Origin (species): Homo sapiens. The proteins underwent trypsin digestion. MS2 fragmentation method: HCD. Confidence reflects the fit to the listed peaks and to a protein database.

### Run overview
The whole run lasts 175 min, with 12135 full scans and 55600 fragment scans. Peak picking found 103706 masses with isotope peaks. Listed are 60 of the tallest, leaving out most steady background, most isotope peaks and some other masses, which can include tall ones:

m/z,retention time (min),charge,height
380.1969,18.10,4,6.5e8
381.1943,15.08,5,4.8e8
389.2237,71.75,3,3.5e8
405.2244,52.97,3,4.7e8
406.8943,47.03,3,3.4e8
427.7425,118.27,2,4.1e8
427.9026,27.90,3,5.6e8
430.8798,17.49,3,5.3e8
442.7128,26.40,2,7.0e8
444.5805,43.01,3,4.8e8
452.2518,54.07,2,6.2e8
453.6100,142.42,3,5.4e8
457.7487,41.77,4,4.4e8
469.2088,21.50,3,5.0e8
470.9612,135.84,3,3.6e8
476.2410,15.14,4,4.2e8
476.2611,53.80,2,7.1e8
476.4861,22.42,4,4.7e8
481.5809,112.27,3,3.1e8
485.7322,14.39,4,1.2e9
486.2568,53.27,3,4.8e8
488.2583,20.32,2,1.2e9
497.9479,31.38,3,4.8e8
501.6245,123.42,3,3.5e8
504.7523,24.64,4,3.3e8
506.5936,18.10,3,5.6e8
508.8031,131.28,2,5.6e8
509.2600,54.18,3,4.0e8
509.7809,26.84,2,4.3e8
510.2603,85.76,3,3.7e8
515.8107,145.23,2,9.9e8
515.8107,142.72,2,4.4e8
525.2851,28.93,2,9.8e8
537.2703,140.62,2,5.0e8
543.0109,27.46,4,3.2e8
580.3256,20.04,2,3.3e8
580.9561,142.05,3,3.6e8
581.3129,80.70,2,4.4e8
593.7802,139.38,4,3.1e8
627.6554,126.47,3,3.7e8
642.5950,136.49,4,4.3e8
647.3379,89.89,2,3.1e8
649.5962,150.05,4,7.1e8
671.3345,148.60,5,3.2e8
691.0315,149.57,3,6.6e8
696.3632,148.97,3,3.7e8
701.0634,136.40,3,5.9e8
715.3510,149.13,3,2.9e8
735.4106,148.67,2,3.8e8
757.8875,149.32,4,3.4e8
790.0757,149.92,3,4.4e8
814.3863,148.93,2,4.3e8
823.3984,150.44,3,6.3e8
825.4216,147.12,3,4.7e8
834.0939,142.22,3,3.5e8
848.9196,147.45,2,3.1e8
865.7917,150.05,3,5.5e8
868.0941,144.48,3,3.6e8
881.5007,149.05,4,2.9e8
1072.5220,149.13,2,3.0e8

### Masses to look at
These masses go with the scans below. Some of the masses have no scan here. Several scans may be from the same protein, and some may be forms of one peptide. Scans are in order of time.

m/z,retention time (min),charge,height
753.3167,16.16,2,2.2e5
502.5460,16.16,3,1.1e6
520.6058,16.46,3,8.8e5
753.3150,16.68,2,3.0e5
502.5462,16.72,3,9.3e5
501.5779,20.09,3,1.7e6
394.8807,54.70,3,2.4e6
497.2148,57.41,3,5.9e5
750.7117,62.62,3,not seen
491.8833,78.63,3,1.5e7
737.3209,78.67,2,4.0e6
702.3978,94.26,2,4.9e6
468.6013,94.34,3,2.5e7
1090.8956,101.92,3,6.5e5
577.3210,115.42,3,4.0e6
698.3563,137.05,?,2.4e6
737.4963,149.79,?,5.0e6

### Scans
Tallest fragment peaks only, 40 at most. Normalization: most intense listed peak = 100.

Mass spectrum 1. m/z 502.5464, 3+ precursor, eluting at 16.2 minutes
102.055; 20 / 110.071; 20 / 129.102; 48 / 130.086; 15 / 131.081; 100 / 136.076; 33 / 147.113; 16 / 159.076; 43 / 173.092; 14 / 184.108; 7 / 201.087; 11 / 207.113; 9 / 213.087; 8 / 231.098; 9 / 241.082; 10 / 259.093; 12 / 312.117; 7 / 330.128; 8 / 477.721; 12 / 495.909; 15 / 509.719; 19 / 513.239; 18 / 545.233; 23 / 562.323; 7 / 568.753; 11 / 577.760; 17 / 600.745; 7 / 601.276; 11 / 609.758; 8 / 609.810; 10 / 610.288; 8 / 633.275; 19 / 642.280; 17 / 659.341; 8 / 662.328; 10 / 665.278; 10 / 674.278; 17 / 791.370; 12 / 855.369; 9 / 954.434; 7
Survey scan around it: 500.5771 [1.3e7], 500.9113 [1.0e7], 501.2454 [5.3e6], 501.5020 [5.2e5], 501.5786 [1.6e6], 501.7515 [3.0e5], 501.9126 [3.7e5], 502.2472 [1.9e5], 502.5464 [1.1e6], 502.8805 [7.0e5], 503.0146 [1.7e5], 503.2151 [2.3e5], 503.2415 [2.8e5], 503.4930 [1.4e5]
Peak assignments: 147.113 y(1) | 855.369 y(6) | 509.719 y(7)++ | 545.233 y(8)++ | 609.758 y(9)++ | 674.278 y(10)++ | 159.076 b(2) | 129.102 y(1)-H2O | 130.086 y(1)-NH3 | 662.328 y(5)-CH4SO | 791.370 y(6)-CH4SO | 954.434 y(7)-CH4SO | 477.721 y(7)-CH4SO++ | 513.239 y(8)-CH4SO++ | 577.760 y(9)-CH4SO++ | 642.280 y(10)-CH4SO++ | 665.278 y(10)-H2O++ | 131.081 a(2) | 173.092 internal AE-CO | 201.087 internal AE | 231.098 internal EE-CO | 241.082 internal EE-H2O | 259.093 internal EE | 312.117 internal AEE-H2O | 330.128 internal AEE | 102.055 immonium E | 136.076 immonium Y
Sequence: SAEEAYEEM[Oxidation]M[Oxidation]RK
P(correct): 99%

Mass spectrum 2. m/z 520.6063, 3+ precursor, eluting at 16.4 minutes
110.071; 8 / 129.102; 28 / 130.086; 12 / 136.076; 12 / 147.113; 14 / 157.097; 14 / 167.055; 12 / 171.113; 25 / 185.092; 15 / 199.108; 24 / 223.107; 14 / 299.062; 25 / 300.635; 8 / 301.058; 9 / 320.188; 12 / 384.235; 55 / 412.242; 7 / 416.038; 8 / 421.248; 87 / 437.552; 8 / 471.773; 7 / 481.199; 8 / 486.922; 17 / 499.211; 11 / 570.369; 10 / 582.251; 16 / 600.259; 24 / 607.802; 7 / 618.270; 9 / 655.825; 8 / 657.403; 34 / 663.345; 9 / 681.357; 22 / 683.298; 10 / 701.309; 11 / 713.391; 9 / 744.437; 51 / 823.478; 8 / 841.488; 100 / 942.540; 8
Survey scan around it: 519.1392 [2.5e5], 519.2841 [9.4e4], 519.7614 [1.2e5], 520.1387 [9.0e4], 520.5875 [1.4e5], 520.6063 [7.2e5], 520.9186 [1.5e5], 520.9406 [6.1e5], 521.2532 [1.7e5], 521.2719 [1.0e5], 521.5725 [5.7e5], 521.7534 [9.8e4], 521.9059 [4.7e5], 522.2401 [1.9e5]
Peak assignments: 147.113 y(1) | 570.369 y(5) | 657.403 y(6) | 744.437 y(7) | 841.488 y(8) | 421.248 y(8)++ | 942.540 y(9) | 471.773 y(9)++ | 681.357 y(14)++ | 486.922 y(15)+++ | 199.108 b(2) | 618.270 b(7) | 129.102 y(1)-H2O | 130.086 y(1)-NH3 | 823.478 y(8)-H2O | 412.242 y(8)-H2O++ | 499.211 b(6)-H2O | 600.259 b(7)-H2O | 701.309 b(8)-H2O | 171.113 a(2) | 157.097 internal PS-CO | 185.092 internal PS
Sequence: TPSGSSTTPSSGRPLK
P(correct): 90%

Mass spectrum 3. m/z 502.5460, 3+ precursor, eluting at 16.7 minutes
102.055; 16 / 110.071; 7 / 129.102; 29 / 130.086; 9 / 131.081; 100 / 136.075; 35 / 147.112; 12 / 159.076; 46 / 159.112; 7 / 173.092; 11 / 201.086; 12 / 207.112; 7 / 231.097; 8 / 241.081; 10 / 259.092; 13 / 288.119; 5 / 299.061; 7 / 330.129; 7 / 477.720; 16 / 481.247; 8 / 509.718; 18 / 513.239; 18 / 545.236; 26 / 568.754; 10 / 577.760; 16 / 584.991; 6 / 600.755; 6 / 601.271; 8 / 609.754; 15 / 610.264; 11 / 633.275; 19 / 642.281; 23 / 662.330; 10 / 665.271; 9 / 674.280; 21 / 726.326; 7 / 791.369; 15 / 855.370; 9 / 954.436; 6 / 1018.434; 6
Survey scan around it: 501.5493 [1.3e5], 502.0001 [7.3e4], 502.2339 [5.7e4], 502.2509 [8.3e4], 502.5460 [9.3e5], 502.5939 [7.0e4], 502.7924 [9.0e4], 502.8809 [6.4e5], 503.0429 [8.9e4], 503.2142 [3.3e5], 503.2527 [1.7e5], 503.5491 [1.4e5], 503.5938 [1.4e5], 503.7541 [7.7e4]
The same precursor as scan 1. The peaks in common include scan 1's b(2), y(1), y(6), y(7)++, y(8)++, y(9)++ and y(10)++.
Peak assignments: 147.112 y(1) | 726.326 y(5) | 855.370 y(6) | 1018.434 y(7) | 509.718 y(7)++ | 545.236 y(8)++ | 609.754 y(9)++ | 674.280 y(10)++ | 159.076 b(2) | 288.119 b(3) | 129.102 y(1)-H2O | 130.086 y(1)-NH3 | 662.330 y(5)-CH4SO | 791.369 y(6)-CH4SO | 954.436 y(7)-CH4SO | 477.720 y(7)-CH4SO++ | 513.239 y(8)-CH4SO++ | 577.760 y(9)-CH4SO++ | 600.755 y(9)-H2O++ | 642.281 y(10)-CH4SO++ | 665.271 y(10)-H2O++ | 131.081 a(2) | 173.092 internal AE-CO | 201.086 internal AE | 231.097 internal EE-CO | 241.081 internal EE-H2O | 259.092 internal EE | 330.129 internal AEE | 102.055 immonium E | 136.075 immonium Y
Sequence: SAEEAYEEM[Oxidation]M[Oxidation]RK
P(correct): 99%

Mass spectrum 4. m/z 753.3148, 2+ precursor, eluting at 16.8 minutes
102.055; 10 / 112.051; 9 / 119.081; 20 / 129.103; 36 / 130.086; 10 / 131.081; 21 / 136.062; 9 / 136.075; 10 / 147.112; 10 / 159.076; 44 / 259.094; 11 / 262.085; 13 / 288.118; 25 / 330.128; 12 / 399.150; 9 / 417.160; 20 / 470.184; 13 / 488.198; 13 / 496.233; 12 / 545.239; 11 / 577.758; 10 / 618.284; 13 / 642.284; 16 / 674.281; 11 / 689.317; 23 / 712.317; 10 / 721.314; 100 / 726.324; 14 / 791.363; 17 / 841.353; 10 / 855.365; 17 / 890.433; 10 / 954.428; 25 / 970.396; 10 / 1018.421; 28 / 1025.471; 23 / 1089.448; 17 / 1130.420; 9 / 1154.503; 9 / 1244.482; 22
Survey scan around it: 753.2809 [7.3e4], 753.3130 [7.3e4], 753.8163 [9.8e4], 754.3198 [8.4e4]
The same neutral mass as scan 3, in a different charge state and at about the same time. Recurring here: scan 3's b(2), b(3), y(1), y(5), y(6), y(7), y(8)++ and y(10)++.
Peak assignments: 147.112 y(1) | 726.324 y(5) | 855.365 y(6) | 1018.421 y(7) | 545.239 y(8)++ | 674.281 y(10)++ | 159.076 b(2) | 288.118 b(3) | 417.160 b(4) | 488.198 b(5) | 129.103 y(1)-H2O | 130.086 y(1)-NH3 | 954.428 y(7)-CH4SO | 1025.471 y(8)-CH4SO | 642.284 y(10)-CH4SO++ | 399.150 b(4)-H2O | 470.184 b(5)-H2O | 131.081 a(2) | 721.314 p-CH4SO++ | 330.128 internal AEE | 102.055 immonium E | 136.075 immonium Y
Sequence: SAEEAYEEM[Oxidation]M[Oxidation]RK
P(correct): 99%

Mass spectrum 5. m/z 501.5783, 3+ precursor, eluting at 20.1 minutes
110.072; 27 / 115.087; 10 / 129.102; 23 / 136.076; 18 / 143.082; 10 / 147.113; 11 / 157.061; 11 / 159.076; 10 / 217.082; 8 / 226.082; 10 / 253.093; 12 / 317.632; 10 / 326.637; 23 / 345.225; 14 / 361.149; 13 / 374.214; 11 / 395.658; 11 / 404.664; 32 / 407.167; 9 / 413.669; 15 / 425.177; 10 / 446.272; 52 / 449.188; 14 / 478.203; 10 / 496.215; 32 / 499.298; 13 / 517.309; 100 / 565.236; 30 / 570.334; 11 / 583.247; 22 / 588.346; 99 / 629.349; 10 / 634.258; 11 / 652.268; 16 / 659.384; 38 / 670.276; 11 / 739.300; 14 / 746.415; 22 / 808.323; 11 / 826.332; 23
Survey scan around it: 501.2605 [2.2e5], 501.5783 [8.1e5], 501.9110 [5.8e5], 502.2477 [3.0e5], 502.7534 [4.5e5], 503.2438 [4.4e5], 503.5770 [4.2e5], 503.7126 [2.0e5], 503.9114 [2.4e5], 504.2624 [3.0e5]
Peak assignments: 345.225 y(3) | 446.272 y(4) | 517.309 y(5) | 588.346 y(6) | 659.384 y(7) | 746.415 y(8) | 253.093 b(2) | 425.177 b(4) | 496.215 b(5) | 583.247 b(6) | 670.276 b(7) | 499.298 y(5)-H2O | 570.334 y(6)-H2O | 407.167 b(4)-H2O | 478.203 b(5)-H2O | 565.236 b(6)-H2O | 652.268 b(7)-H2O | 326.637 b(7)-H2O++ | 739.300 b(8)-H2O | 826.332 b(9)-H2O | 413.669 b(9)-H2O++ | 449.188 b(10)-H2O++ | 115.087 internal AA-CO | 143.082 internal AA | 159.076 internal AS | 110.072 immonium H
Sequence: HDATASSSSAAATVRA
P(correct): 99%

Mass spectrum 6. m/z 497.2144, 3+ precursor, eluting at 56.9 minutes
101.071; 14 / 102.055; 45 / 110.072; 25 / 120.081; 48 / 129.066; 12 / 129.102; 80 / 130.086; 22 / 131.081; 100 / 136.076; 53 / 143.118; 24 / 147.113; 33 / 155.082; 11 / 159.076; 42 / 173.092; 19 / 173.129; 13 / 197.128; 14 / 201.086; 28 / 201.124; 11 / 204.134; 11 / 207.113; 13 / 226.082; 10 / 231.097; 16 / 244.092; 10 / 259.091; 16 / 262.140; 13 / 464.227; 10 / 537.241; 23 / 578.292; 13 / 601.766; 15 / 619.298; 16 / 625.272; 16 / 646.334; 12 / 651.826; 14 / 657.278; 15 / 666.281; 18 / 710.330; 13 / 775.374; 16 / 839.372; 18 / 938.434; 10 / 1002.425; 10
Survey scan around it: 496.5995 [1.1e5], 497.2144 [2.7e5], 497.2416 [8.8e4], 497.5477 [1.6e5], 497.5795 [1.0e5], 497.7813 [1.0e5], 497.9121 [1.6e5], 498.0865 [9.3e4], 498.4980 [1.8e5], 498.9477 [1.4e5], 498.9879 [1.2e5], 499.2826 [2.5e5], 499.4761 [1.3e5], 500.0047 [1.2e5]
Compared with scan 4, the neutral mass is about 15.99 Da lighter. The peaks in common include scan 4's b(2) and y(1). Moved by the same mass, divided by the ion's charge: scan 4's y(5) to 710.330, y(6) to 839.372, y(7) to 1002.425, y(8)++ to 537.241, y(10)++ to 666.281.
Peak assignments: 147.113 y(1) | 710.330 y(5) | 839.372 y(6) | 1002.425 y(7) | 537.241 y(8)++ | 601.766 y(9)++ | 666.281 y(10)++ | 159.076 b(2) | 129.102 y(1)-H2O | 130.086 y(1)-NH3 | 646.334 y(5)-CH4SO | 775.374 y(6)-CH4SO | 938.434 y(7)-CH4SO | 657.278 y(10)-H2O++ | 131.081 a(2) | 173.092 internal AE-CO | 201.086 internal AE | 231.097 internal EE-CO | 259.091 internal EE | 102.055 immonium E | 136.076 immonium Y
Sequence: SAEEAYEEM[Oxidation]MRK
P(correct): 65%
Alternatives: SAEEAYEEMM[Oxidation]RK (confidence 30%)

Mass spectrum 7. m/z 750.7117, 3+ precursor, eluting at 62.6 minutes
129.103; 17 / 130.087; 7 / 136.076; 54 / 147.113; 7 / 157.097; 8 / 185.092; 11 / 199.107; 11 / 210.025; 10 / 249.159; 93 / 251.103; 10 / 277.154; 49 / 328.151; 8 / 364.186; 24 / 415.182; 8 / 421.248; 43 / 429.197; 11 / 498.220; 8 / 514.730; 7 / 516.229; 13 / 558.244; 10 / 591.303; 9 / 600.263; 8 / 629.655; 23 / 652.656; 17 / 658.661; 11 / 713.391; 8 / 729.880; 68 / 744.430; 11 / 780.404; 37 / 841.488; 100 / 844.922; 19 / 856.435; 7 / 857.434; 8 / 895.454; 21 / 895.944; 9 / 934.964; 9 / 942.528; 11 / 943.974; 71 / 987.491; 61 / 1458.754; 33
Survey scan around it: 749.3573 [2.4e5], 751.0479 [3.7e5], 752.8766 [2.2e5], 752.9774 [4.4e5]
Against scan 2, the neutral mass is about 690.32 Da heavier. Recurring here: scan 2's y(1), y(7), y(8), y(8)++ and y(9).
Peak assignments: 147.113 y(1) | 744.430 y(7) | 841.488 y(8) | 421.248 y(8)++ | 942.528 y(9) | 1458.754 y(15) | 729.880 y(15)++ | 780.404 y(16)++ | 844.922 y(17)++ | 895.454 y(18)++ | 943.974 y(19)++ | 629.655 y(19)+++ | 987.491 y(20)++ | 658.661 y(20)+++ | 277.154 b(2) | 364.186 b(3) | 129.103 y(1)-H2O | 130.087 y(1)-NH3 | 934.964 y(19)-H2O++ | 249.159 a(2) | 157.097 internal SP-CO | 185.092 internal SP | 199.107 internal PT | 251.103 internal YS | 328.151 internal PTE | 415.182 internal SPTE | 429.197 internal PTET | 136.076 immonium Y
Sequence: LYSPTETPSGSSTTPSSGRPLK
P(correct): 90%

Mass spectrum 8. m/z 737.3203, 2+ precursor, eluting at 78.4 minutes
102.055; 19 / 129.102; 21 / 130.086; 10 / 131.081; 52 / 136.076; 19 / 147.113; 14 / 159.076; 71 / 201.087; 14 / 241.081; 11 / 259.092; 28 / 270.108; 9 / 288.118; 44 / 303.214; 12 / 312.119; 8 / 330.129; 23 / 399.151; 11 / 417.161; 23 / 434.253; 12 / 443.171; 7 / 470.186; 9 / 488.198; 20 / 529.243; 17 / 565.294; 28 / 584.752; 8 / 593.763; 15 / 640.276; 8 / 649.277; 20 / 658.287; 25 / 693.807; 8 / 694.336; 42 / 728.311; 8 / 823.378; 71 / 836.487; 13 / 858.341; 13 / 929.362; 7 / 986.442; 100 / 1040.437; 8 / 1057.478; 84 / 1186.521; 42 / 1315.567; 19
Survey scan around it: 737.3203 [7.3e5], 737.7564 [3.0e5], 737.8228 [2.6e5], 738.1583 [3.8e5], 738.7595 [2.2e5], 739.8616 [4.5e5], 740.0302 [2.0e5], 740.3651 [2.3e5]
Against scan 4, the neutral mass is about 31.99 Da lighter. Recurring here: scan 4's b(2), b(3), b(4), b(5) and y(1). Shifted by that mass, divided by the ion's charge: scan 4's y(5) to 694.336, y(6) to 823.378, y(7) to 986.442, y(8)++ to 529.243, y(10)++ to 658.287.
Peak assignments: 147.113 y(1) | 303.214 y(2) | 434.253 y(3) | 565.294 y(4) | 694.336 y(5) | 823.378 y(6) | 986.442 y(7) | 1057.478 y(8) | 529.243 y(8)++ | 1186.521 y(9) | 593.763 y(9)++ | 1315.567 y(10) | 658.287 y(10)++ | 693.807 y(11)++ | 159.076 b(2) | 288.118 b(3) | 417.161 b(4) | 488.198 b(5) | 129.102 y(1)-H2O | 130.086 y(1)-NH3 | 649.277 y(10)-H2O++ | 270.108 b(3)-H2O | 399.151 b(4)-H2O | 470.186 b(5)-H2O | 131.081 a(2) | 728.311 p-H2O++ | 201.087 internal AE | 241.081 internal EE-H2O | 259.092 internal EE | 312.119 internal AEE-H2O | 330.129 internal AEE | 102.055 immonium E | 136.076 immonium Y
Sequence: SAEEAYEEMMRK
P(correct): 99%

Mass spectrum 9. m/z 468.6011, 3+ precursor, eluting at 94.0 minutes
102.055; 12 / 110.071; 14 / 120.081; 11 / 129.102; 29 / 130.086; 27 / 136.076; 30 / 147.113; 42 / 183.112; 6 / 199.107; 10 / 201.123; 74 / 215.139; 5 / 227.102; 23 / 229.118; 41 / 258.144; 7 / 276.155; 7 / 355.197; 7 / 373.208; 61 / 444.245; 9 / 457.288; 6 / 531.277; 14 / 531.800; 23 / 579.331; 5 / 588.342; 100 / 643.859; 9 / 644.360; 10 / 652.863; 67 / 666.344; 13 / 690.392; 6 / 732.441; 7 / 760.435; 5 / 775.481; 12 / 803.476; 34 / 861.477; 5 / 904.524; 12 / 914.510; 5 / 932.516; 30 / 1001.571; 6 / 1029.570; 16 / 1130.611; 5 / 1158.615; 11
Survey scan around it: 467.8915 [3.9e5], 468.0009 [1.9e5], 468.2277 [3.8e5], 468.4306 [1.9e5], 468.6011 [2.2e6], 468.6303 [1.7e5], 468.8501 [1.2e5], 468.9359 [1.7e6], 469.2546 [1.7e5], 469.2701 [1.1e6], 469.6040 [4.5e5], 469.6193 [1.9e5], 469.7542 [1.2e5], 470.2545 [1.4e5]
Peak assignments: 147.113 y(1) | 276.155 y(2) | 373.208 y(3) | 444.245 y(4) | 531.277 y(5) | 644.360 y(6) | 531.800 y(9)++ | 588.342 y(10)++ | 652.863 y(11)++ | 229.118 b(2) | 760.435 b(6) | 129.102 y(1)-H2O | 130.086 y(1)-NH3 | 258.144 y(2)-H2O | 355.197 y(3)-H2O | 579.331 y(10)-H2O++ | 643.859 y(11)-H2O++ | 201.123 a(2) | 732.441 a(6) | 199.107 internal PE-CO | 227.102 internal PE | 102.055 immonium E | 136.076 immonium Y
Sequence: VEIVRYISAPEK
P(correct): 99%

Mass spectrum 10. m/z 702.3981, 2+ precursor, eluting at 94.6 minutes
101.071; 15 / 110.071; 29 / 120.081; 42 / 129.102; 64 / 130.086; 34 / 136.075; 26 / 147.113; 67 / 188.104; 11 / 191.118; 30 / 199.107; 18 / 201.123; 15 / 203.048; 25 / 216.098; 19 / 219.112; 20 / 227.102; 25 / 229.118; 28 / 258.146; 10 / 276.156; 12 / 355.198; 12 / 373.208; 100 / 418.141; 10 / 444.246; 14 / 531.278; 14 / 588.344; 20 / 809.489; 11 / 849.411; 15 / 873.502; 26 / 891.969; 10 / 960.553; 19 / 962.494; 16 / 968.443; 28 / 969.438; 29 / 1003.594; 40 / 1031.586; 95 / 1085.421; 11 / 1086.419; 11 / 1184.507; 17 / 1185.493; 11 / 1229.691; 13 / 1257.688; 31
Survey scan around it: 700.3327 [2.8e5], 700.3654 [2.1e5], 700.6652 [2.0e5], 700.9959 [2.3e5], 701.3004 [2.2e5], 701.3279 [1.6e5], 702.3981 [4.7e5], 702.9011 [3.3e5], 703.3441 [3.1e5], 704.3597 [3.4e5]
The same neutral mass as scan 9, in a different charge state. Shared peaks include scan 9's b(2), y(1), y(2), y(3), y(4), y(5) and y(10)++.
Peak assignments: 147.113 y(1) | 276.156 y(2) | 373.208 y(3) | 444.246 y(4) | 531.278 y(5) | 588.344 y(10)++ | 229.118 b(2) | 960.553 b(8) | 1031.586 b(9) | 1257.688 b(11) | 129.102 y(1)-H2O | 130.086 y(1)-NH3 | 258.146 y(2)-H2O | 355.198 y(3)-H2O | 201.123 a(2) | 1003.594 a(9) | 1229.691 a(11) | 199.107 internal PE-CO | 227.102 internal PE | 136.075 immonium Y
Sequence: VEIVRYISAPEK
P(correct): 99%

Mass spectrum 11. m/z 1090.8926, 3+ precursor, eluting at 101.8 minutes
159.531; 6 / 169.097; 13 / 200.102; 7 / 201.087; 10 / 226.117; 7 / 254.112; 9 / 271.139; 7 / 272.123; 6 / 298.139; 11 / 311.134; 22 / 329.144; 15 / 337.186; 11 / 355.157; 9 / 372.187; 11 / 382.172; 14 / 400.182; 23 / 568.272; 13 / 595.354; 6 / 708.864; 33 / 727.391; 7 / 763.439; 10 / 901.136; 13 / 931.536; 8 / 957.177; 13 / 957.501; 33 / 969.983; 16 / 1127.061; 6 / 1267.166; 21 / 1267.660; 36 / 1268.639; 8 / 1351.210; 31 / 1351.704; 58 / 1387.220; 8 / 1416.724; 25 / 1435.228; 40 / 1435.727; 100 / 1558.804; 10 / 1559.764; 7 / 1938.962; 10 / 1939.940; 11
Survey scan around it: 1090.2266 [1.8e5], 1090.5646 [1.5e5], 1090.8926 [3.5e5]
Peak assignments: 1416.724 y(15) | 708.864 y(15)++ | 1558.804 y(17) | 1938.962 y(21) | 969.983 y(21)++ | 1127.061 y(24)++ | 1267.660 y(27)++ | 1351.704 y(29)++ | 1387.220 y(30)++ | 1435.727 y(31)++ | 201.087 b(2) | 272.123 b(3) | 329.144 b(4) | 400.182 b(5) | 568.272 b(7) | 254.112 b(3)-H2O | 311.134 b(4)-H2O | 382.172 b(5)-H2O | 372.187 a(5) | 169.097 internal AP | 200.102 internal AAG | 226.117 internal GAP | 271.139 internal AAGA | 337.186 internal APAP
Sequence: EAAGAPAPAPLAGQ[Deamidated]KPPADAAPGGGSGALSRPGFEK selected as M+1
P(correct): 90%

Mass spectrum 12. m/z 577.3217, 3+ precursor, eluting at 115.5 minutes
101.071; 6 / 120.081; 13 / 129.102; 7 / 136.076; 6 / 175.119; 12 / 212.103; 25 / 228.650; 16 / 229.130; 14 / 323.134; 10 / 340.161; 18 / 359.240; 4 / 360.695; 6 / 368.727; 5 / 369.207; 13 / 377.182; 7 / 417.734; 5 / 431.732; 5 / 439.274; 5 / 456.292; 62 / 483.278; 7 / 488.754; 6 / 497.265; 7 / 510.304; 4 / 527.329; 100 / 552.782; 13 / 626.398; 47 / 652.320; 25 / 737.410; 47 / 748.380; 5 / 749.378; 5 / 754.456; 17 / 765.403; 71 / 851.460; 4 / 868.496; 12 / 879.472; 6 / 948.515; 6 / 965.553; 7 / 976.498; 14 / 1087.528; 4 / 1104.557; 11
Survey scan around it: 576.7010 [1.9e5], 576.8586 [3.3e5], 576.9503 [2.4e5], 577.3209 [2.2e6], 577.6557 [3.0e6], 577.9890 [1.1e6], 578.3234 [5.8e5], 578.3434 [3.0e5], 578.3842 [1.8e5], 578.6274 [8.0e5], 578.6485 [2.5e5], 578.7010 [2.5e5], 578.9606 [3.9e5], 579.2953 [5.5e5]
Peak assignments: 175.119 y(1) | 359.240 y(3) | 456.292 y(4) | 228.650 y(4)++ | 527.329 y(5) | 626.398 y(6) | 754.456 y(7) | 868.496 y(8) | 965.553 y(9) | 483.278 y(9)++ | 652.320 b(5) | 765.403 b(6) | 431.732 b(7)++ | 976.498 b(8) | 488.754 b(8)++ | 1104.557 b(9) | 552.782 b(9)++ | 229.130 y(2)-NH3 | 510.304 y(5)-NH3 | 748.380 b(6)-NH3 | 1087.528 b(9)-NH3 | 737.410 a(6) | 212.103 internal PN | 340.161 internal PNQ | 101.071 immonium Q | 120.081 immonium F | 136.076 immonium Y
Sequence: FARYNLPNQVAPLAR
P(correct): 99%

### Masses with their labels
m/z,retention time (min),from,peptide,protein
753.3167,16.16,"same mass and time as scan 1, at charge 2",SAEEAYEEM[Oxidation]M[Oxidation]RK,BSN
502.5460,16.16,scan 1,SAEEAYEEM[Oxidation]M[Oxidation]RK,BSN
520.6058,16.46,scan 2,TPSGSSTTPSSGRPLK,BSN
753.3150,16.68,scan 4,SAEEAYEEM[Oxidation]M[Oxidation]RK,BSN
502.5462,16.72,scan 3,SAEEAYEEM[Oxidation]M[Oxidation]RK,BSN
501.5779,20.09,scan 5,HDATASSSSAAATVRA,BSN
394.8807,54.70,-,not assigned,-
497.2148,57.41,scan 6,SAEEAYEEM[Oxidation]MRK (site uncertain),BSN
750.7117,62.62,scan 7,LYSPTETPSGSSTTPSSGRPLK,BSN
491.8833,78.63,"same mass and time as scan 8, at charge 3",SAEEAYEEMMRK,BSN
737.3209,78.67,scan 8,SAEEAYEEMMRK,BSN
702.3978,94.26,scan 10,VEIVRYISAPEK,BSN
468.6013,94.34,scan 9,VEIVRYISAPEK,BSN
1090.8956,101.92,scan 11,EAAGAPAPAPLAGQ[Deamidated]KPPADAAPGGGSGALSRPGFEK selected as M+1,BSN
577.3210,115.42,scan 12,FARYNLPNQVAPLAR,BSN
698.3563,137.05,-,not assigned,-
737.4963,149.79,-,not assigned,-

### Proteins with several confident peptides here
- Scans 1, 2, 3, 4, 5, 6, 7, 8, 9, 10, 11 and 12: 7 peptides of Protein bassoon (BSN, Q9UPA5). These scans cover residues 1161-1194, 1799-1813, 2321-2356, 2645-2660 and 2698-2709 of its 3926 residues.